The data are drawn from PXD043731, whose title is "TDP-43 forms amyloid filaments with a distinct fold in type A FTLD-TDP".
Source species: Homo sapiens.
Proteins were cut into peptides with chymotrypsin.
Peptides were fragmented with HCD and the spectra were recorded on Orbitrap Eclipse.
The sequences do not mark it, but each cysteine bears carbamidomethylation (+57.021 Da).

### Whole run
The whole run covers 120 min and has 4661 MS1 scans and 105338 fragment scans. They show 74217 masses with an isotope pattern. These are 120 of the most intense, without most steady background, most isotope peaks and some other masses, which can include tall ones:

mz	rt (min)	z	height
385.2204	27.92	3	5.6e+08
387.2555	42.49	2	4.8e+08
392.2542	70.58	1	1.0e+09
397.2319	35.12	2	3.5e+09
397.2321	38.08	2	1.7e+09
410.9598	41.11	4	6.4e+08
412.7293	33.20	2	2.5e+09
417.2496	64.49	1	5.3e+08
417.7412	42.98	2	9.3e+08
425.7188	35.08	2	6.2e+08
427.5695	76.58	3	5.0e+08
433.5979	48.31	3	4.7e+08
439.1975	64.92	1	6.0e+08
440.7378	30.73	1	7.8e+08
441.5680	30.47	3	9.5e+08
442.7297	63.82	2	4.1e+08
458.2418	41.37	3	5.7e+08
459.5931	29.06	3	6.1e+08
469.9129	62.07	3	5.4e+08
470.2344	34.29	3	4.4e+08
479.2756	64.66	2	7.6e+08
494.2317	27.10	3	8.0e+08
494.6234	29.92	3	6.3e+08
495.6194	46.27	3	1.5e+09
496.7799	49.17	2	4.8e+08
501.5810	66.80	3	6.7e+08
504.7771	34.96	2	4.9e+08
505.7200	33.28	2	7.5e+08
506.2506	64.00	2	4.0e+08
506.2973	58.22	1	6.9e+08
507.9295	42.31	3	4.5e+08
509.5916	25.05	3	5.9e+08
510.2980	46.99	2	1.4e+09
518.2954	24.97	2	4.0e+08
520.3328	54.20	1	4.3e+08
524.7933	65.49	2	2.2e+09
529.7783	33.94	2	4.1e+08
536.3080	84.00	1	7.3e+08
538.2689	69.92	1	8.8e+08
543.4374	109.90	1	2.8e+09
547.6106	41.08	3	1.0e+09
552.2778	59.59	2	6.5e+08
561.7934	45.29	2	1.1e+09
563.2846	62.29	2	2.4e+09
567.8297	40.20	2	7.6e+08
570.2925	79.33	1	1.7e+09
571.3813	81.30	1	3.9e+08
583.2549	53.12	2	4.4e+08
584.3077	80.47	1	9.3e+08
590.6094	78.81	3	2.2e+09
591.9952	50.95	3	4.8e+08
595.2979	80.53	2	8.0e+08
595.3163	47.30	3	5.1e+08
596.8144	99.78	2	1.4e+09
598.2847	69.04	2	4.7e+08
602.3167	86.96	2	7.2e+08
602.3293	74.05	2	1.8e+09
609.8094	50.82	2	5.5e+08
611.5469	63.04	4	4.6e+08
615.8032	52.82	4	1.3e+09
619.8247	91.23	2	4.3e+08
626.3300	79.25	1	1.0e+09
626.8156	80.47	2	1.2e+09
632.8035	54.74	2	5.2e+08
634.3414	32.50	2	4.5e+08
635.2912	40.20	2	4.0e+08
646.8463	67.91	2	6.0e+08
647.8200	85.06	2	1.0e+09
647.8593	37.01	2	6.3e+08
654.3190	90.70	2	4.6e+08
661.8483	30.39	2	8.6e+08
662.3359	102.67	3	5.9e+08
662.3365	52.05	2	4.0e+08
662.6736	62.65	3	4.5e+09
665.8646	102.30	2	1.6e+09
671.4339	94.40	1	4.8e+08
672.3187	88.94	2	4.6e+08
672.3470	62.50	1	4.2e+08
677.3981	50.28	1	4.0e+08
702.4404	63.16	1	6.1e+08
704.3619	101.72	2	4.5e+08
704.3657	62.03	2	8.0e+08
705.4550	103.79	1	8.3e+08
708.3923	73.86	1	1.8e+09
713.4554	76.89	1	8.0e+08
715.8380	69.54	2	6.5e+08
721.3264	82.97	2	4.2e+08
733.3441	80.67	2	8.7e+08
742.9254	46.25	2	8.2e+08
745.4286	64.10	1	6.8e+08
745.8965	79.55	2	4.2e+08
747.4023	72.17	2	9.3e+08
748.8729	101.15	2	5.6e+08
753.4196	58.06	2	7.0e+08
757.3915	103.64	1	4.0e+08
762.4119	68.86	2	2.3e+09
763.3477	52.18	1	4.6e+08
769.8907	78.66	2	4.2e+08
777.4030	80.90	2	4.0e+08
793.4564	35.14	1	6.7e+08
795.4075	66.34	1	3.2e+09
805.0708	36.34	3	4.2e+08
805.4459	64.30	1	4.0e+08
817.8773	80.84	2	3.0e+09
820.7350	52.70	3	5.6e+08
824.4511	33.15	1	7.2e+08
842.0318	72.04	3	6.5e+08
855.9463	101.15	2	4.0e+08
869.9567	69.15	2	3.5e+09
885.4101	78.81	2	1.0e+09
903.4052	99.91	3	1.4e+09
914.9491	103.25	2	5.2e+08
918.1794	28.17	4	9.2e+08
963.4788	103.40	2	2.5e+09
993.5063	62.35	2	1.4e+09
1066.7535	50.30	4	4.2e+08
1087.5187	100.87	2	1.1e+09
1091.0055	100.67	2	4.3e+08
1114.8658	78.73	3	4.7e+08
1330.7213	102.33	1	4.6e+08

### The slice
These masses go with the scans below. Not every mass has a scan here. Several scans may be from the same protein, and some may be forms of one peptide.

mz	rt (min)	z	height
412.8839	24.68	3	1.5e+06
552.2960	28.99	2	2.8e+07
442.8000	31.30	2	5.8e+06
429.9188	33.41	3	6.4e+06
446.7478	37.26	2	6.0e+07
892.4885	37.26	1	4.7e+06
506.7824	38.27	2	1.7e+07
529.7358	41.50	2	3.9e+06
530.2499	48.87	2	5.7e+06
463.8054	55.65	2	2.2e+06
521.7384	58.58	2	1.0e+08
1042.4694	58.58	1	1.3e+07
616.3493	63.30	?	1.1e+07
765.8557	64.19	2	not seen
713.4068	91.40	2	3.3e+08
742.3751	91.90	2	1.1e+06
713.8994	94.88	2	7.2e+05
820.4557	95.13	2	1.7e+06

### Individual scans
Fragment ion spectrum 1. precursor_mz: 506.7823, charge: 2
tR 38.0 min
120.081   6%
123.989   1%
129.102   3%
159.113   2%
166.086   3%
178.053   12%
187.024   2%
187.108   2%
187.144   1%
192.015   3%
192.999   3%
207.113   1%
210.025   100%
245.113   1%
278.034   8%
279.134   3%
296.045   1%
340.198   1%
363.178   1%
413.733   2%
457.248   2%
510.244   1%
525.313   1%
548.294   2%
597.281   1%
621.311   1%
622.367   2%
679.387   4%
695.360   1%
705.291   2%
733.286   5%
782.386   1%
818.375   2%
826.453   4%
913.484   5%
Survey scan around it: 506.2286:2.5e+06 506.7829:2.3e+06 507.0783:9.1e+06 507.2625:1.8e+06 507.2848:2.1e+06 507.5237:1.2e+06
Interpretation: VSFGPHAGKL (confidence 99%)
Ions assigned:
120.081   6% "immonium F"
123.989   1% "?"
129.102   3% "?"
159.113   2% "a2"
166.086   3% "?"
178.053   12% "?"
187.024   2% "?"
187.108   2% "b2"
187.144   1% "?"
192.015   3% "?"
192.999   3% "?"
207.113   1% "?"
210.025   100% "?"
245.113   1% "?"
278.034   8% "?"
279.134   3% "?"
296.045   1% "?"
340.198   1% "y7++"
363.178   1% "?"
413.733   2% "y8++"
457.248   2% "y9++"
510.244   1% "?"
525.313   1% "y5"
548.294   2% "?"
597.281   1% "?"
621.311   1% "?"
622.367   2% "y6"
679.387   4% "y7"
695.360   1% "?"
705.291   2% "?"
733.286   5% "?"
782.386   1% "?"
818.375   2% "?"
826.453   4% "y8"
913.484   5% "y9"

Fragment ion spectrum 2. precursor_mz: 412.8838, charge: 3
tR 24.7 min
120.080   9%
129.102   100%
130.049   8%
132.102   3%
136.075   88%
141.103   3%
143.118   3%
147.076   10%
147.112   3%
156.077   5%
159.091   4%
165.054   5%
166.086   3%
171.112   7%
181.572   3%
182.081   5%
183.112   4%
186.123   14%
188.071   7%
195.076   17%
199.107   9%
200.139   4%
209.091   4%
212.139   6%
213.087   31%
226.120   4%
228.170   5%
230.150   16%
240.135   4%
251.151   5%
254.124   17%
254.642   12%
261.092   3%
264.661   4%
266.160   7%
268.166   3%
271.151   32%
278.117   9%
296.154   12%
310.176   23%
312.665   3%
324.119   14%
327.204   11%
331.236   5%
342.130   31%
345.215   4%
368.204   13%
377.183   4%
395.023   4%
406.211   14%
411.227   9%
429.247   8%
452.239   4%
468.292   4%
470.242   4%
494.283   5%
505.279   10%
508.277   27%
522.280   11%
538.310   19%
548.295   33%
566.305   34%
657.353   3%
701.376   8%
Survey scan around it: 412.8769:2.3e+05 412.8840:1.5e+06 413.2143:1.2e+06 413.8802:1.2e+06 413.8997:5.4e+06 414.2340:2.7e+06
Interpretation: NRPPTYPTKY (confidence 99%)
Ions assigned:
120.080   9% "?"
129.102   100% "?"
130.049   8% "?"
132.102   3% "?"
136.075   88% "immonium Y"
141.103   3% "?"
143.118   3% "?"
147.076   10% "y2-NH3++"
147.112   3% "?"
156.077   5% "?"
159.091   4% "?"
165.054   5% "?"
166.086   3% "?"
171.112   7% "?"
181.572   3% "?"
182.081   5% "y1"
183.112   4% "?"
186.123   14% "?"
188.071   7% "?"
195.076   17% "?"
199.107   9% "?"
200.139   4% "?"
209.091   4% "?"
212.139   6% "?"
213.087   31% "?"
226.120   4% "?"
228.170   5% "?"
230.150   16% "?"
240.135   4% "?"
251.151   5% "?"
254.124   17% "b2-NH3"
254.642   12% "y4++"
261.092   3% "?"
264.661   4% "?"
266.160   7% "?"
268.166   3% "?"
271.151   32% "b2"
278.117   9% "?"
296.154   12% "?"
310.176   23% "y2"
312.665   3% "?"
324.119   14% "?"
327.204   11% "int(PTK)"
331.236   5% "?"
342.130   31% "?"
345.215   4% "?"
368.204   13% "b3"
377.183   4% "?"
395.023   4% "?"
406.211   14% "?"
411.227   9% "y3"
429.247   8% "?"
452.239   4% "?"
468.292   4% "?"
470.242   4% "?"
494.283   5% "?"
505.279   10% "?"
508.277   27% "y4"
522.280   11% "?"
538.310   19% "a5"
548.295   33% "b5-H2O"
566.305   34% "b5"
657.353   3% "?"
701.376   8% "?"

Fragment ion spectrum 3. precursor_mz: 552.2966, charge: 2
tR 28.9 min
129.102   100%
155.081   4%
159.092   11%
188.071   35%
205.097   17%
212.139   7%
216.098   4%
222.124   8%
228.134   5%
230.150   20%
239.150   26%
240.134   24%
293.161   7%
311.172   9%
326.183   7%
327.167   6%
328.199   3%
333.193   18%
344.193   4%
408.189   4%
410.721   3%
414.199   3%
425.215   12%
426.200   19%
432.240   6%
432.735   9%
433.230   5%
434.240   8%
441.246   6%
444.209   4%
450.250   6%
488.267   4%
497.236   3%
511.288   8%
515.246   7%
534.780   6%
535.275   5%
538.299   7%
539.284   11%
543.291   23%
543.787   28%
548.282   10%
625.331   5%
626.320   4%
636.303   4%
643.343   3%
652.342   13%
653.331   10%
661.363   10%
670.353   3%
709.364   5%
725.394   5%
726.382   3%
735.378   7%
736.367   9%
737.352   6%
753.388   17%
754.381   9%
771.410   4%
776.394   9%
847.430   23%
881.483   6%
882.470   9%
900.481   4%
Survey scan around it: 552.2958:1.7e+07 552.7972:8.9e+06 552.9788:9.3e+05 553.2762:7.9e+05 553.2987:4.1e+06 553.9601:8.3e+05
Interpretation: QKADINTKW (confidence 99%)
Ions assigned:
129.102   100% "?"
155.081   4% "?"
159.092   11% "immonium W"
188.071   35% "?"
205.097   17% "y1"
212.139   7% "int(TK-H2O)"
216.098   4% "int(NT)"
222.124   8% "?"
228.134   5% "int(IN)"
230.150   20% "int(TK)"
239.150   26% "b2-H2O"
240.134   24% "b2-NH3"
293.161   7% "?"
311.172   9% "b3-NH3"
326.183   7% "int(NTK-H2O)"
327.167   6% "b6-NH3++"
328.199   3% "b3"
333.193   18% "y2"
344.193   4% "int(NTK)"
408.189   4% "?"
410.721   3% "?"
414.199   3% "int(ADIN)"
425.215   12% "b4-H2O"
426.200   19% "b4-NH3"
432.240   6% "?"
432.735   9% "?"
433.230   5% "?"
434.240   8% "y3"
441.246   6% "b8-H2O++"
444.209   4% "int(DINT)"
450.250   6% "b8++"
488.267   4% "y8++"
497.236   3% "?"
511.288   8% "?"
515.246   7% "?"
534.780   6% "?"
535.275   5% "?"
538.299   7% "b5-H2O"
539.284   11% "b5-NH3"
543.291   23% "precursor-H2O++"
543.787   28% "precursor-NH3++"
548.282   10% "y4"
625.331   5% "?"
626.320   4% "?"
636.303   4% "?"
643.343   3% "?"
652.342   13% "b6-H2O"
653.331   10% "b6-NH3"
661.363   10% "y5"
670.353   3% "b6"
709.364   5% "?"
725.394   5% "?"
726.382   3% "?"
735.378   7% "?"
736.367   9% "?"
737.352   6% "?"
753.388   17% "b7-H2O"
754.381   9% "?"
771.410   4% "?"
776.394   9% "y6"
847.430   23% "y7"
881.483   6% "b8-H2O"
882.470   9% "b8-NH3"
900.481   4% "?"

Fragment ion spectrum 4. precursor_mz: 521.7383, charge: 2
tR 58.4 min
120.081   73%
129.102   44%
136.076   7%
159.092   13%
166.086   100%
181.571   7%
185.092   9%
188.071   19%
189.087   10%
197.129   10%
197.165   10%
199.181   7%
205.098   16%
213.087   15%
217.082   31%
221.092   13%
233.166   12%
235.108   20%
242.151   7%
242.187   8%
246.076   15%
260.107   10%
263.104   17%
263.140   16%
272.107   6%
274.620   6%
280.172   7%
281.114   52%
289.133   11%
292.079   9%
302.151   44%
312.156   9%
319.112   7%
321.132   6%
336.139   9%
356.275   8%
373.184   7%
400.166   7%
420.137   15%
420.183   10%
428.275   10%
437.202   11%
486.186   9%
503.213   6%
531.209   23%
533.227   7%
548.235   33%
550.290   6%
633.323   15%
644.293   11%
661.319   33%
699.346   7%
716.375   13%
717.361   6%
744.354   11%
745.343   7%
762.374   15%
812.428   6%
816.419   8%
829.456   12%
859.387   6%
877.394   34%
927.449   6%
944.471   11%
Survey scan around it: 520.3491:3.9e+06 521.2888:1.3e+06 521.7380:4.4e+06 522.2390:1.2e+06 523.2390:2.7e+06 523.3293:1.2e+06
Interpretation: KCMQLTDF (confidence 99%)
Ions assigned:
120.081   73% "immonium F"
129.102   44% "?"
136.076   7% "?"
159.092   13% "?"
166.086   100% "y1"
181.571   7% "?"
185.092   9% "?"
188.071   19% "?"
189.087   10% "int(TD-CO)"
197.129   10% "?"
197.165   10% "?"
199.181   7% "?"
205.098   16% "?"
213.087   15% "?"
217.082   31% "int(TD)"
221.092   13% "?"
233.166   12% "?"
235.108   20% "?"
242.151   7% "int(QL)"
242.187   8% "?"
246.076   15% "?"
260.107   10% "int(MQ)"
263.104   17% "y2-H2O"
263.140   16% "?"
272.107   6% "b2-NH3"
274.620   6% "b4++"
280.172   7% "?"
281.114   52% "y2"
289.133   11% "b2"
292.079   9% "int(CM)"
302.151   44% "?"
312.156   9% "?"
319.112   7% "?"
321.132   6% "?"
336.139   9% "?"
356.275   8% "?"
373.184   7% "?"
400.166   7% "?"
420.137   15% "int(CMQ)"
420.183   10% "?"
428.275   10% "?"
437.202   11% "?"
486.186   9% "?"
503.213   6% "?"
531.209   23% "b4-NH3"
533.227   7% "?"
548.235   33% "b4"
550.290   6% "?"
633.323   15% "a5"
644.293   11% "b5-NH3"
661.319   33% "b5"
699.346   7% "?"
716.375   13% "?"
717.361   6% "?"
744.354   11% "b6-H2O"
745.343   7% "b6-NH3"
762.374   15% "b6"
812.428   6% "?"
816.419   8% "?"
829.456   12% "?"
859.387   6% "b7-H2O"
877.394   34% "b7"
927.449   6% "?"
944.471   11% "?"

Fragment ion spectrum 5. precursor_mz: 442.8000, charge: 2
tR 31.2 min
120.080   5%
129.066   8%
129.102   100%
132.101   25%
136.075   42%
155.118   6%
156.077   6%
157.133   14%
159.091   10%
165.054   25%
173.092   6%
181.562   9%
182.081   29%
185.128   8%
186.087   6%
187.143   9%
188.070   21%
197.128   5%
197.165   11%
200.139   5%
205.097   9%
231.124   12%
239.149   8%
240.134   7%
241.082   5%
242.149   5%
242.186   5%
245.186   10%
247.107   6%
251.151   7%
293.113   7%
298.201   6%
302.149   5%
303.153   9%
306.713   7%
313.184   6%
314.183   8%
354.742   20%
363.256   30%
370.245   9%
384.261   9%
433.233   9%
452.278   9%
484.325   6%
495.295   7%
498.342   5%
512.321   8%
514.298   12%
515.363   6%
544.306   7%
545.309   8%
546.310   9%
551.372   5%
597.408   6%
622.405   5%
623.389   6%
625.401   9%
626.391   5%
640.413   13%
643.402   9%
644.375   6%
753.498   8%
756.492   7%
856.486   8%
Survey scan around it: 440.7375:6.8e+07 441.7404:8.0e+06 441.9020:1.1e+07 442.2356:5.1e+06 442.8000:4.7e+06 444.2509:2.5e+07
Interpretation: KLQKAALL (confidence 90%); or KLRELLI (confidence 10%)
Ions assigned, assuming the first:
120.080   5% "?"
129.066   8% "?"
129.102   100% "?"
132.101   25% "y1"
136.075   42% "?"
155.118   6% "?"
156.077   6% "?"
157.133   14% "?"
159.091   10% "?"
165.054   25% "?"
173.092   6% "?"
181.562   9% "?"
182.081   29% "?"
185.128   8% "?"
186.087   6% "?"
187.143   9% "?"
188.070   21% "?"
197.128   5% "?"
197.165   11% "?"
200.139   5% "?"
205.097   9% "?"
231.124   12% "?"
239.149   8% "?"
240.134   7% "?"
241.082   5% "?"
242.149   5% "?"
242.186   5% "b2"
245.186   10% "y2"
247.107   6% "?"
251.151   7% "?"
293.113   7% "?"
298.201   6% "?"
302.149   5% "?"
303.153   9% "?"
306.713   7% "?"
313.184   6% "?"
314.183   8% "?"
354.742   20% "?"
363.256   30% "?"
370.245   9% "b3"
384.261   9% "?"
433.233   9% "?"
452.278   9% "?"
484.325   6% "?"
495.295   7% "?"
498.342   5% "b4"
512.321   8% "?"
514.298   12% "?"
515.363   6% "?"
544.306   7% "?"
545.309   8% "?"
546.310   9% "?"
551.372   5% "b5-H2O"
597.408   6% "?"
622.405   5% "b6-H2O"
623.389   6% "b6-NH3"
625.401   9% "?"
626.391   5% "y6-NH3"
640.413   13% "b6"
643.402   9% "?"
644.375   6% "?"
753.498   8% "b7"
756.492   7% "y7"
856.486   8% "?"

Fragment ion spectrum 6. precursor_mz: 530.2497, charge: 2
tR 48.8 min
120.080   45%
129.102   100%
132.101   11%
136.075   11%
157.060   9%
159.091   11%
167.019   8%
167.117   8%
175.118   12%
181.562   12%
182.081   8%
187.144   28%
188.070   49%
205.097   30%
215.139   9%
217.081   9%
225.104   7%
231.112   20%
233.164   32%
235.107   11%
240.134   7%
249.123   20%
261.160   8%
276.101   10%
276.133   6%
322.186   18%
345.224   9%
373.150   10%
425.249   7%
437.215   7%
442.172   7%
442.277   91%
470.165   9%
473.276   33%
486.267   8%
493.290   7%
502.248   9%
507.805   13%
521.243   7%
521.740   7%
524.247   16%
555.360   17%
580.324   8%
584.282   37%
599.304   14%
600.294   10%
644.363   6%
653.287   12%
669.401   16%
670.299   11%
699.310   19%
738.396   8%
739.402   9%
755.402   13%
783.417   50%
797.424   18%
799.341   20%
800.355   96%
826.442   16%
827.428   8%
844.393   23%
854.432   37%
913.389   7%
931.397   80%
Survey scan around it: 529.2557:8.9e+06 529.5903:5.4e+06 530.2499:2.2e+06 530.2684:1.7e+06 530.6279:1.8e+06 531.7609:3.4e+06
Interpretation: KMTDFDRF (confidence 99%)
Ions assigned:
120.080   45% "immonium F"
129.102   100% "?"
132.101   11% "?"
136.075   11% "?"
157.060   9% "?"
159.091   11% "?"
167.019   8% "?"
167.117   8% "?"
175.118   12% "?"
181.562   12% "?"
182.081   8% "?"
187.144   28% "?"
188.070   49% "?"
205.097   30% "?"
215.139   9% "?"
217.081   9% "?"
225.104   7% "?"
231.112   20% "?"
233.164   32% "?"
235.107   11% "?"
240.134   7% "?"
249.123   20% "?"
261.160   8% "?"
276.101   10% "?"
276.133   6% "?"
322.186   18% "y2"
345.224   9% "?"
373.150   10% "?"
425.249   7% "?"
437.215   7% "y3"
442.172   7% "?"
442.277   91% "?"
470.165   9% "?"
473.276   33% "?"
486.267   8% "?"
493.290   7% "?"
502.248   9% "?"
507.805   13% "?"
521.243   7% "precursor-H2O++"
521.740   7% "precursor-NH3++"
524.247   16% "?"
555.360   17% "?"
580.324   8% "?"
584.282   37% "y4"
599.304   14% "?"
600.294   10% "?"
644.363   6% "?"
653.287   12% "?"
669.401   16% "?"
670.299   11% "?"
699.310   19% "y5"
738.396   8% "?"
739.402   9% "?"
755.402   13% "?"
783.417   50% "?"
797.424   18% "?"
799.341   20% "?"
800.355   96% "y6"
826.442   16% "?"
827.428   8% "?"
844.393   23% "?"
854.432   37% "?"
913.389   7% "y7-H2O"
931.397   80% "y7"

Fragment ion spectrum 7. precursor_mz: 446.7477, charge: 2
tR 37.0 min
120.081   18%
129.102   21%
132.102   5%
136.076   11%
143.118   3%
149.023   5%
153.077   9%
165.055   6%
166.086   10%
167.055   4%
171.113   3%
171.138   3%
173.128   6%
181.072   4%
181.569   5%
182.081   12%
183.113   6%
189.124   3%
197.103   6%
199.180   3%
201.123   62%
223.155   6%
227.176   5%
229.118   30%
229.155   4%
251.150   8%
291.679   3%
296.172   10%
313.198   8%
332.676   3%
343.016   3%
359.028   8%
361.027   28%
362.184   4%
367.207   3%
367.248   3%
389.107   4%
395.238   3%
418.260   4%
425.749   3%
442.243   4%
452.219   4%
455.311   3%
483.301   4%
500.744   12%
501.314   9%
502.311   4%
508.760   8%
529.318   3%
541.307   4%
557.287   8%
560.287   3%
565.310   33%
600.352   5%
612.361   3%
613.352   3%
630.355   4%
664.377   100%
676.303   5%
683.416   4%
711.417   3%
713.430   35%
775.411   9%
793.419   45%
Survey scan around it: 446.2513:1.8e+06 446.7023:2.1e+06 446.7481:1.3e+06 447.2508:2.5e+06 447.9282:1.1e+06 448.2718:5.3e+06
Interpretation: VEVGRVAY (confidence 99%)
Ions assigned:
120.081   18% "?"
129.102   21% "?"
132.102   5% "?"
136.076   11% "immonium Y"
143.118   3% "int(VA-CO)"
149.023   5% "?"
153.077   9% "?"
165.055   6% "?"
166.086   10% "?"
167.055   4% "?"
171.113   3% "int(VA)"
171.138   3% "?"
173.128   6% "?"
181.072   4% "?"
181.569   5% "?"
182.081   12% "y1"
183.113   6% "?"
189.124   3% "?"
197.103   6% "?"
199.180   3% "?"
201.123   62% "a2"
223.155   6% "?"
227.176   5% "?"
229.118   30% "b2"
229.155   4% "?"
251.150   8% "?"
291.679   3% "?"
296.172   10% "?"
313.198   8% "int(VGR)"
332.676   3% "?"
343.016   3% "?"
359.028   8% "?"
361.027   28% "?"
362.184   4% "?"
367.207   3% "?"
367.248   3% "?"
389.107   4% "?"
395.238   3% "?"
418.260   4% "?"
425.749   3% "?"
442.243   4% "int(EVGR)"
452.219   4% "?"
455.311   3% "?"
483.301   4% "?"
500.744   12% "?"
501.314   9% "?"
502.311   4% "?"
508.760   8% "?"
529.318   3% "?"
541.307   4% "b5"
557.287   8% "?"
560.287   3% "?"
565.310   33% "y5"
600.352   5% "?"
612.361   3% "?"
613.352   3% "?"
630.355   4% "?"
664.377   100% "y6"
676.303   5% "?"
683.416   4% "a7"
711.417   3% "b7"
713.430   35% "?"
775.411   9% "y7-H2O"
793.419   45% "y7"

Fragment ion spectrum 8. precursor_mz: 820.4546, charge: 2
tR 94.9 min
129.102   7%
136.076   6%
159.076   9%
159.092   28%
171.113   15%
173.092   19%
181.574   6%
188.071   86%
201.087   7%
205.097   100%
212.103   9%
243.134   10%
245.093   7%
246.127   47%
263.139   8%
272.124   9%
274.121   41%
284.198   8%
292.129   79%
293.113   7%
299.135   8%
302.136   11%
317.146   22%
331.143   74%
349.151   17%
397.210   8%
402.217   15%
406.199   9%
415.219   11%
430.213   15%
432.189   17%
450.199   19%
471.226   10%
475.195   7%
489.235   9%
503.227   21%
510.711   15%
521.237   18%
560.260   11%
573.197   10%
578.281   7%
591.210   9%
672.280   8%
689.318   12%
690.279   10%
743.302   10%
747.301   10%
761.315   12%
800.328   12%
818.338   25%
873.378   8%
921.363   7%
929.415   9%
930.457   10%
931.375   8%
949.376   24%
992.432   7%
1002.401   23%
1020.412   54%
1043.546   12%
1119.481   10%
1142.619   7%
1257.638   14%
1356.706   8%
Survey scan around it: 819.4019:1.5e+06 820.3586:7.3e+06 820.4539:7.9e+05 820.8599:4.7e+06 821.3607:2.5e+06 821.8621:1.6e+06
Interpretation: VAIVDVIDQNRALVD (confidence 85%)
Ions assigned:
129.102   7% "?"
136.076   6% "?"
159.076   9% "?"
159.092   28% "?"
171.113   15% "b2"
173.092   19% "?"
181.574   6% "?"
188.071   86% "?"
201.087   7% "?"
205.097   100% "?"
212.103   9% "?"
243.134   10% "?"
245.093   7% "?"
246.127   47% "?"
263.139   8% "?"
272.124   9% "?"
274.121   41% "?"
284.198   8% "b3"
292.129   79% "?"
293.113   7% "?"
299.135   8% "?"
302.136   11% "?"
317.146   22% "?"
331.143   74% "?"
349.151   17% "?"
397.210   8% "?"
402.217   15% "?"
406.199   9% "?"
415.219   11% "?"
430.213   15% "?"
432.189   17% "?"
450.199   19% "?"
471.226   10% "?"
475.195   7% "?"
489.235   9% "?"
503.227   21% "?"
510.711   15% "?"
521.237   18% "?"
560.260   11% "?"
573.197   10% "?"
578.281   7% "?"
591.210   9% "?"
672.280   8% "?"
689.318   12% "?"
690.279   10% "?"
743.302   10% "?"
747.301   10% "?"
761.315   12% "?"
800.328   12% "?"
818.338   25% "?"
873.378   8% "?"
921.363   7% "?"
929.415   9% "?"
930.457   10% "y8"
931.375   8% "?"
949.376   24% "?"
992.432   7% "?"
1002.401   23% "?"
1020.412   54% "?"
1043.546   12% "y9"
1119.481   10% "?"
1142.619   7% "y10"
1257.638   14% "y11"
1356.706   8% "y12"

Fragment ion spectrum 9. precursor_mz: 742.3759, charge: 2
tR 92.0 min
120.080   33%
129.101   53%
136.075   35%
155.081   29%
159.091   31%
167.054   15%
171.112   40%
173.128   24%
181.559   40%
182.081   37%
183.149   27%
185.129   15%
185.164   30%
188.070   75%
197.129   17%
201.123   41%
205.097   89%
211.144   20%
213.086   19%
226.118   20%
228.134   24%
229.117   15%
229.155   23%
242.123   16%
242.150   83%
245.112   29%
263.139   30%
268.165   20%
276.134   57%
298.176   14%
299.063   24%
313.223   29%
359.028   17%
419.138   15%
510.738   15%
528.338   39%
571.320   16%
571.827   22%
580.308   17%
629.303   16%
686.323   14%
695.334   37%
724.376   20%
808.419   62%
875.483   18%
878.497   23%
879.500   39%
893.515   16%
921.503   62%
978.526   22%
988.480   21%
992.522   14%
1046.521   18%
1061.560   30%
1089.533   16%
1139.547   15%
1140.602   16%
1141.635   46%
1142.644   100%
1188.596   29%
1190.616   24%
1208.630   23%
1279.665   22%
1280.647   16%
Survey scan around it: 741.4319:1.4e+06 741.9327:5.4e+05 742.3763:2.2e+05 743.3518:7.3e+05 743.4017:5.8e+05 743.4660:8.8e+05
Interpretation: LVTEHDLLGTEAW (confidence 99%)
Ions assigned:
120.080   33% "?"
129.101   53% "?"
136.075   35% "?"
155.081   29% "?"
159.091   31% "immonium W"
167.054   15% "?"
171.112   40% "?"
173.128   24% "?"
181.559   40% "?"
182.081   37% "?"
183.149   27% "?"
185.129   15% "?"
185.164   30% "a2"
188.070   75% "?"
197.129   17% "?"
201.123   41% "?"
205.097   89% "y1"
211.144   20% "?"
213.086   19% "?"
226.118   20% "?"
228.134   24% "?"
229.117   15% "?"
229.155   23% "?"
242.123   16% "?"
242.150   83% "?"
245.112   29% "?"
263.139   30% "?"
268.165   20% "?"
276.134   57% "y2"
298.176   14% "?"
299.063   24% "?"
313.223   29% "?"
359.028   17% "?"
419.138   15% "?"
510.738   15% "?"
528.338   39% "?"
571.320   16% "?"
571.827   22% "?"
580.308   17% "b5"
629.303   16% "?"
686.323   14% "?"
695.334   37% "b6"
724.376   20% "?"
808.419   62% "b7"
875.483   18% "?"
878.497   23% "?"
879.500   39% "?"
893.515   16% "?"
921.503   62% "b8"
978.526   22% "b9"
988.480   21% "?"
992.522   14% "?"
1046.521   18% "?"
1061.560   30% "b10-H2O"
1089.533   16% "?"
1139.547   15% "?"
1140.602   16% "?"
1141.635   46% "?"
1142.644   100% "?"
1188.596   29% "?"
1190.616   24% "?"
1208.630   23% "?"
1279.665   22% "?"
1280.647   16% "?"

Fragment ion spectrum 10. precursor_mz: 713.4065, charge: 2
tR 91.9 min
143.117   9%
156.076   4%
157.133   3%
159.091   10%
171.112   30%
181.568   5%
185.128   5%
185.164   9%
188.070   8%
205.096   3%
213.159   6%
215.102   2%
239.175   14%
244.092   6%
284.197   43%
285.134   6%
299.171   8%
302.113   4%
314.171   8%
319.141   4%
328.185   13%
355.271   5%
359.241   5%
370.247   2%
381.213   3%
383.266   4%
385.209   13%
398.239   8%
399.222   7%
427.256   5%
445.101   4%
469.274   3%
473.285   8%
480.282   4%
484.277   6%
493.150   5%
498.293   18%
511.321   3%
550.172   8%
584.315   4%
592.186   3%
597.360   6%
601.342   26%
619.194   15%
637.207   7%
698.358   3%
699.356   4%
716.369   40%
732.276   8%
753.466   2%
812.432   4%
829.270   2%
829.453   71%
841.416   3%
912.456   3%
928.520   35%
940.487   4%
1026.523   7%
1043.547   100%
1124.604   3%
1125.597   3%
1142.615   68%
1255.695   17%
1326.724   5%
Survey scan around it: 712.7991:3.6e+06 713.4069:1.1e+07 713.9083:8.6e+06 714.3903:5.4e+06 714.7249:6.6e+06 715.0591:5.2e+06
Compared with scan 8, the neutral mass is about 214.10 Da lighter. Recurring here: scan 8's b2 and b3. Shifted by that mass: scan 8's y8 to 716.37 (y6 here), y9 to 829.45 (y7 here), y10 to 928.52 (y8 here), y11 to 1043.55 (y9 here), y12 to 1142.62 (y10 here).
Interpretation: VAIVDVIDQNRAL (confidence 99%)
Ions assigned:
143.117   9% "a2"
156.076   4% "?"
157.133   3% "?"
159.091   10% "?"
171.112   30% "b2"
181.568   5% "?"
185.128   5% "y2-H2O"
185.164   9% "int(IV-CO)"
188.070   8% "?"
205.096   3% "?"
213.159   6% "int(IV)"
215.102   2% "int(VD)"
239.175   14% "?"
244.092   6% "int(DQ)"
284.197   43% "b3"
285.134   6% "?"
299.171   8% "?"
302.113   4% "?"
314.171   8% "int(VDV)"
319.141   4% "?"
328.185   13% "int(IVD)"
355.271   5% "a4"
359.241   5% "y3"
370.247   2% "?"
381.213   3% "?"
383.266   4% "b4"
385.209   13% "?"
398.239   8% "?"
399.222   7% "int(AIVD)"
427.256   5% "int(IVDV)"
445.101   4% "?"
469.274   3% "?"
473.285   8% "y4"
480.282   4% "b5-H2O"
484.277   6% "?"
493.150   5% "?"
498.293   18% "b5"
511.321   3% "?"
550.172   8% "?"
584.315   4% "y5-NH3"
592.186   3% "?"
597.360   6% "b6"
601.342   26% "y5"
619.194   15% "?"
637.207   7% "?"
698.358   3% "y6-H2O"
699.356   4% "?"
716.369   40% "y6"
732.276   8% "?"
753.466   2% "?"
812.432   4% "y7-NH3"
829.270   2% "?"
829.453   71% "y7"
841.416   3% "?"
912.456   3% "?"
928.520   35% "y8"
940.487   4% "?"
1026.523   7% "y9-NH3"
1043.547   100% "y9"
1124.604   3% "y10-H2O"
1125.597   3% "y10-NH3"
1142.615   68% "y10"
1255.695   17% "y11"
1326.724   5% "?"

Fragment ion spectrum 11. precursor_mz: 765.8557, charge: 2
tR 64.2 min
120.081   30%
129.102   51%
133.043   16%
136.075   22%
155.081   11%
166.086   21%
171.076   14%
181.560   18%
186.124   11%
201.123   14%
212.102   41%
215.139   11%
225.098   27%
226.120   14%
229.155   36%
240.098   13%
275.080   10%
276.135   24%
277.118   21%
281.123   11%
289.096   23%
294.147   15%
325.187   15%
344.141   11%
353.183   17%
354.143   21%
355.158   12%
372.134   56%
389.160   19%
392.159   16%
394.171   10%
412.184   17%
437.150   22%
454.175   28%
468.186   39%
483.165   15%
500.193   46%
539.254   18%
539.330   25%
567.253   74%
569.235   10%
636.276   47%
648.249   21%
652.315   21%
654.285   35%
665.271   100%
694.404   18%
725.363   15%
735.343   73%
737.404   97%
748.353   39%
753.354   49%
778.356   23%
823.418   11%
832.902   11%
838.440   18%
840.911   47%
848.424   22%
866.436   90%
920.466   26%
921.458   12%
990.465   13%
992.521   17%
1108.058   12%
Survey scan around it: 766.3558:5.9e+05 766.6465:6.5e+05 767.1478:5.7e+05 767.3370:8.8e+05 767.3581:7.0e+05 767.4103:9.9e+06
Interpretation: SHENVSVIPNCQF (confidence 99%)
Ions assigned:
120.081   30% "immonium F"
129.102   51% "?"
133.043   16% "immonium C(cam)"
136.075   22% "?"
155.081   11% "?"
166.086   21% "y1"
171.076   14% "?"
181.560   18% "?"
186.124   11% "?"
201.123   14% "?"
212.102   41% "int(PN)"
215.139   11% "?"
225.098   27% "b2"
226.120   14% "?"
229.155   36% "?"
240.098   13% "?"
275.080   10% "int(NC)"
276.135   24% "y2-H2O"
277.118   21% "y2-NH3"
281.123   11% "?"
289.096   23% "int(CQ)"
294.147   15% "y2"
325.187   15% "int(IPN)"
344.141   11% "?"
353.183   17% "?"
354.143   21% "b3"
355.158   12% "?"
372.134   56% "int(PNC)"
389.160   19% "?"
392.159   16% "?"
394.171   10% "?"
412.184   17% "?"
437.150   22% "y3-NH3"
454.175   28% "y3"
468.186   39% "b4"
483.165   15% "?"
500.193   46% "int(PNCQ)"
539.254   18% "a5"
539.330   25% "?"
567.253   74% "b5"
569.235   10% "?"
636.276   47% "b6-H2O"
648.249   21% "y5-NH3"
652.315   21% "?"
654.285   35% "b6"
665.271   100% "y5"
694.404   18% "?"
725.363   15% "a7"
735.343   73% "b7-H2O"
737.404   97% "?"
748.353   39% "?"
753.354   49% "b7"
778.356   23% "y6"
823.418   11% "?"
832.902   11% "?"
838.440   18% "a8"
840.911   47% "?"
848.424   22% "b8-H2O"
866.436   90% "b8"
920.466   26% "?"
921.458   12% "?"
990.465   13% "?"
992.521   17% "?"
1108.058   12% "?"

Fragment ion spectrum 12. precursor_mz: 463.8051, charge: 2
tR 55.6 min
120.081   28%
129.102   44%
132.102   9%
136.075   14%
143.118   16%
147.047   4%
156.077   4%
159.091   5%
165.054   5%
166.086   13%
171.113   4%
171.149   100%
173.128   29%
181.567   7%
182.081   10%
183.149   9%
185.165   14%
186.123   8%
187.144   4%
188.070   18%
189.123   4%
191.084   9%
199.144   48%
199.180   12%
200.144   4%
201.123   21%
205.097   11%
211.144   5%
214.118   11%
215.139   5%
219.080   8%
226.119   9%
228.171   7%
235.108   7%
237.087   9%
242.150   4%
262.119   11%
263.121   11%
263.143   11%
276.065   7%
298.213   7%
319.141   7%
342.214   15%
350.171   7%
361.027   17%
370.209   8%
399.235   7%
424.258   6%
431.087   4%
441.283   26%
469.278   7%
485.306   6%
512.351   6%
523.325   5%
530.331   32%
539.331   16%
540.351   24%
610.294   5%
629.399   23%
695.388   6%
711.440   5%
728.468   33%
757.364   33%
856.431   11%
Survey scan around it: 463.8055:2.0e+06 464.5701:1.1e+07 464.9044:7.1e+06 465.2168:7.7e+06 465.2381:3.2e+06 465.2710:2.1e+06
Interpretation: VVVVKNVGL (confidence 99%)
Ions assigned:
120.081   28% "?"
129.102   44% "?"
132.102   9% "y1"
136.075   14% "?"
143.118   16% "?"
147.047   4% "?"
156.077   4% "?"
159.091   5% "?"
165.054   5% "?"
166.086   13% "?"
171.113   4% "y2-H2O"
171.149   100% "a2"
173.128   29% "?"
181.567   7% "?"
182.081   10% "?"
183.149   9% "?"
185.165   14% "?"
186.123   8% "?"
187.144   4% "?"
188.070   18% "?"
189.123   4% "y2"
191.084   9% "?"
199.144   48% "b2"
199.180   12% "?"
200.144   4% "?"
201.123   21% "?"
205.097   11% "?"
211.144   5% "?"
214.118   11% "?"
215.139   5% "?"
219.080   8% "?"
226.119   9% "?"
228.171   7% "?"
235.108   7% "?"
237.087   9% "?"
242.150   4% "?"
262.119   11% "?"
263.121   11% "?"
263.143   11% "?"
276.065   7% "?"
298.213   7% "b3"
319.141   7% "?"
342.214   15% "int(VKN)"
350.171   7% "?"
361.027   17% "?"
370.209   8% "?"
399.235   7% "int(KNVG)"
424.258   6% "?"
431.087   4% "?"
441.283   26% "int(VVKN)"
469.278   7% "?"
485.306   6% "?"
512.351   6% "?"
523.325   5% "?"
530.331   32% "y5"
539.331   16% "?"
540.351   24% "?"
610.294   5% "?"
629.399   23% "y6"
695.388   6% "?"
711.440   5% "y7-NH3"
728.468   33% "y7"
757.364   33% "?"
856.431   11% "?"

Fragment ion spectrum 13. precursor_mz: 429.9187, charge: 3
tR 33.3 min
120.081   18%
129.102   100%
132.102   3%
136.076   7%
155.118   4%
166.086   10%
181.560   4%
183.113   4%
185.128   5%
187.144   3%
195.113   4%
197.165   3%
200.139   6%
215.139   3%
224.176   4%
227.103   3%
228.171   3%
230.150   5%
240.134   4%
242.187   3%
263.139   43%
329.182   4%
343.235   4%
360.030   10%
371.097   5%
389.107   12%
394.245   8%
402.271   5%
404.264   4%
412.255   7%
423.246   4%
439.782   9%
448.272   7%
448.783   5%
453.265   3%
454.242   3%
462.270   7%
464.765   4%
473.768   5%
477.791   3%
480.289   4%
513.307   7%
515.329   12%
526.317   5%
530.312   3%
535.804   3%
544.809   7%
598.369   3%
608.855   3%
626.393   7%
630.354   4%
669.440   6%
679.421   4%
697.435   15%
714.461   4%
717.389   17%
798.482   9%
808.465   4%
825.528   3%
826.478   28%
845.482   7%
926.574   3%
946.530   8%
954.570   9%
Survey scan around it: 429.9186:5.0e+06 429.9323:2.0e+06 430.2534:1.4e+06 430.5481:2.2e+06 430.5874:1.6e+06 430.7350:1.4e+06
Interpretation: AKEIRVKAEPF (confidence 99%)
Ions assigned:
120.081   18% "immonium F"
129.102   100% "?"
132.102   3% "?"
136.076   7% "?"
155.118   4% "?"
166.086   10% "y1"
181.560   4% "?"
183.113   4% "b2-NH3"
185.128   5% "?"
187.144   3% "?"
195.113   4% "?"
197.165   3% "?"
200.139   6% "b2"
215.139   3% "?"
224.176   4% "?"
227.103   3% "?"
228.171   3% "?"
230.150   5% "?"
240.134   4% "?"
242.187   3% "?"
263.139   43% "y2"
329.182   4% "b3"
343.235   4% "?"
360.030   10% "?"
371.097   5% "?"
389.107   12% "?"
394.245   8% "?"
402.271   5% "?"
404.264   4% "b7-H2O++"
412.255   7% "?"
423.246   4% "?"
439.782   9% "b8-H2O++"
448.272   7% "?"
448.783   5% "b8++"
453.265   3% "?"
454.242   3% "?"
462.270   7% "?"
464.765   4% "?"
473.768   5% "?"
477.791   3% "?"
480.289   4% "y8++"
513.307   7% "b9++"
515.329   12% "?"
526.317   5% "?"
530.312   3% "?"
535.804   3% "y9-H2O++"
544.809   7% "y9++"
598.369   3% "b5"
608.855   3% "y10++"
626.393   7% "?"
630.354   4% "?"
669.440   6% "a6"
679.421   4% "b6-H2O"
697.435   15% "b6"
714.461   4% "?"
717.389   17% "?"
798.482   9% "?"
808.465   4% "?"
825.528   3% "b7"
826.478   28% "?"
845.482   7% "?"
926.574   3% "?"
946.530   8% "?"
954.570   9% "?"

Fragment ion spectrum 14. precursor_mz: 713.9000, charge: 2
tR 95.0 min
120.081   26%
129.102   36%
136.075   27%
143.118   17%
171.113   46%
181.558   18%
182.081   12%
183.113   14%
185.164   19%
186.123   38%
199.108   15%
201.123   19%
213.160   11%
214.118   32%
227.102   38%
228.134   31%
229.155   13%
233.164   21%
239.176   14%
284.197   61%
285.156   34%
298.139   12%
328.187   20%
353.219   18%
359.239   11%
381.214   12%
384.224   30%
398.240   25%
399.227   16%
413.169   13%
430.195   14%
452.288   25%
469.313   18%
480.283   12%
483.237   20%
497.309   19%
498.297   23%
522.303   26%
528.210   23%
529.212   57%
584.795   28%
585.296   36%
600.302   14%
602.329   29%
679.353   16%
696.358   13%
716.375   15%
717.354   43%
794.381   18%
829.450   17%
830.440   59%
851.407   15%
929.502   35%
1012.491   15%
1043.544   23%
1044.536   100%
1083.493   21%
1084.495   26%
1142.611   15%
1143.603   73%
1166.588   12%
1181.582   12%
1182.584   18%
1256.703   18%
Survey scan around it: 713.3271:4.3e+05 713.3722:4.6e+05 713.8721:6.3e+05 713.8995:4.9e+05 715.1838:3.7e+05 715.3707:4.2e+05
Against scan 10, the neutral mass is about 0.99 Da heavier. Shared peaks include that scan's b2, b3, b5 and y3. Shifted by that mass: that scan's y5 to 602.33, y6 to 717.35, y7 to 830.44, y8 to 929.50, y9 to 1044.54.
Interpretation: VAIVDVIDQN(deam)RAL (confidence 90%); or VAIVDVIDQ(deam)NRAL (confidence 10%)
Ions assigned, assuming the first:
120.081   26% "?"
129.102   36% "?"
136.075   27% "?"
143.118   17% "a2"
171.113   46% "b2"
181.558   18% "?"
182.081   12% "?"
183.113   14% "?"
185.164   19% "?"
186.123   38% "?"
199.108   15% "?"
201.123   19% "?"
213.160   11% "?"
214.118   32% "?"
227.102   38% "?"
228.134   31% "?"
229.155   13% "?"
233.164   21% "?"
239.176   14% "?"
284.197   61% "b3"
285.156   34% "?"
298.139   12% "?"
328.187   20% "int(IVD)"
353.219   18% "?"
359.239   11% "y3"
381.214   12% "?"
384.224   30% "?"
398.240   25% "?"
399.227   16% "int(AIVD)"
413.169   13% "?"
430.195   14% "?"
452.288   25% "?"
469.313   18% "?"
480.283   12% "b5-H2O"
483.237   20% "?"
497.309   19% "?"
498.297   23% "b5"
522.303   26% "?"
528.210   23% "?"
529.212   57% "?"
584.795   28% "?"
585.296   36% "y5-NH3"
600.302   14% "?"
602.329   29% "y5"
679.353   16% "?"
696.358   13% "?"
716.375   15% "?"
717.354   43% "y6"
794.381   18% "?"
829.450   17% "?"
830.440   59% "y7"
851.407   15% "?"
929.502   35% "y8"
1012.491   15% "?"
1043.544   23% "?"
1044.536   100% "y9"
1083.493   21% "?"
1084.495   26% "?"
1142.611   15% "?"
1143.603   73% "y10"
1166.588   12% "?"
1181.582   12% "?"
1182.584   18% "?"
1256.703   18% "y11"

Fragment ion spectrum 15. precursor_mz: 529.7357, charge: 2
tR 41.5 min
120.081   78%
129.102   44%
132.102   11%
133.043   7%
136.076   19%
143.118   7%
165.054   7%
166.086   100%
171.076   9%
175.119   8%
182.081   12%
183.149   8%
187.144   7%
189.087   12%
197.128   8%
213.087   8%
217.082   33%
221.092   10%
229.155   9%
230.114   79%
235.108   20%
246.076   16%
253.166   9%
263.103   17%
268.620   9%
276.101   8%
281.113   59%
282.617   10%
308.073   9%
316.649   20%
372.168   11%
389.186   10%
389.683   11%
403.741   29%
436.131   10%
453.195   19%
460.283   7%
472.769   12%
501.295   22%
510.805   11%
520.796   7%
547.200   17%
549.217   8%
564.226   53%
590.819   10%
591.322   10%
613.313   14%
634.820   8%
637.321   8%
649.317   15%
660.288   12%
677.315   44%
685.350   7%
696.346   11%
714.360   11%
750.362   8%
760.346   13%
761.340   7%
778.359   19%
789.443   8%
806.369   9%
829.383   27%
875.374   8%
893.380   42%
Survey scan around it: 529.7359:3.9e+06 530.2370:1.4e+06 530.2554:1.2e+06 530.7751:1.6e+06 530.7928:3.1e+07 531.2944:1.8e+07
Against scan 4, the neutral mass is about 15.99 Da heavier. Shared peaks include that scan's y1 and y2. Moved by the same mass, divided by the ion's charge: scan 4's b4 to 564.23, b4++ to 282.62, b5 to 677.32, b6 to 778.36, b7 to 893.38.
Interpretation: KCM(ox)QLTDF (confidence 95%)
Ions assigned:
120.081   78% "immonium F"
129.102   44% "?"
132.102   11% "?"
133.043   7% "immonium C(cam)"
136.076   19% "?"
143.118   7% "?"
165.054   7% "?"
166.086   100% "y1"
171.076   9% "?"
175.119   8% "?"
182.081   12% "?"
183.149   8% "?"
187.144   7% "?"
189.087   12% "int(TD-CO)"
197.128   8% "?"
213.087   8% "?"
217.082   33% "int(TD)"
221.092   10% "?"
229.155   9% "?"
230.114   79% "?"
235.108   20% "?"
246.076   16% "?"
253.166   9% "?"
263.103   17% "y2-H2O"
268.620   9% "?"
276.101   8% "int(M(ox)Q)"
281.113   59% "y2"
282.617   10% "b4++"
308.073   9% "int(CM(ox))"
316.649   20% "?"
372.168   11% "b3-CH4SO"
389.186   10% "int(M(ox)QL)"
389.683   11% "b6++"
403.741   29% "?"
436.131   10% "int(CM(ox)Q)"
453.195   19% "?"
460.283   7% "?"
472.769   12% "?"
501.295   22% "?"
510.805   11% "?"
520.796   7% "?"
547.200   17% "b4-NH3"
549.217   8% "int(CM(ox)QL)"
564.226   53% "b4"
590.819   10% "?"
591.322   10% "?"
613.313   14% "b5-CH4SO"
634.820   8% "?"
637.321   8% "?"
649.317   15% "a5"
660.288   12% "b5-NH3"
677.315   44% "b5"
685.350   7% "?"
696.346   11% "?"
714.360   11% "b6-CH4SO"
750.362   8% "a6"
760.346   13% "b6-H2O"
761.340   7% "?"
778.359   19% "b6"
789.443   8% "?"
806.369   9% "?"
829.383   27% "b7-CH4SO"
875.374   8% "b7-H2O"
893.380   42% "b7"

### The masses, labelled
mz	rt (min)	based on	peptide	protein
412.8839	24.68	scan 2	NRPPTYPTKY	EIF5
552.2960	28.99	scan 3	QKADINTKW	RPL14
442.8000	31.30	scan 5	KLQKAALL	RPL14
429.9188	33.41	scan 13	AKEIRVKAEPF	EIF5
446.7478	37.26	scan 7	VEVGRVAY	RPL14
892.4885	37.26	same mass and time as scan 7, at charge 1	VEVGRVAY	RPL14
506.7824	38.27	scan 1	VSFGPHAGKL	RPL14
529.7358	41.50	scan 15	KCM(ox)QLTDF	RPL14
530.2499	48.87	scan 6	KMTDFDRF	RPL14
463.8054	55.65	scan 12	VVVVKNVGL	PTK2B
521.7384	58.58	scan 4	KCMQLTDF	RPL14
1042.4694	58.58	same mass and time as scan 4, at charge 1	KCMQLTDF	RPL14
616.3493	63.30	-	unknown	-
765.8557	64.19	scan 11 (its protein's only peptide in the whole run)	SHENVSVIPNCQF	ACTR6 (rests on one peptide)
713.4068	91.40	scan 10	VAIVDVIDQNRAL	RPL14
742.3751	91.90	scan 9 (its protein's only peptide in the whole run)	LVTEHDLLGTEAW	GPAA1 (rests on one peptide)
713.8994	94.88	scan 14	VAIVDVIDQN(deam)RAL (site uncertain)	RPL14
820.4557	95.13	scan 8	VAIVDVIDQNRALVD	RPL14

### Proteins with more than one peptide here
- Scans 1, 3, 4, 5, 6, 7, 8, 10, 14 and 15: 8 peptides of Large ribosomal subunit protein eL14 (RPL14, P50914). These scans cover residues 7-39, 53-60, 78-86, 103-110 and 129-136 of its 215 residues.
- Scans 2 and 13: 2 peptides of Eukaryotic translation initiation factor 5 (EIF5, P55010). These scans cover residues 47-56 and 368-378 of its 431 residues.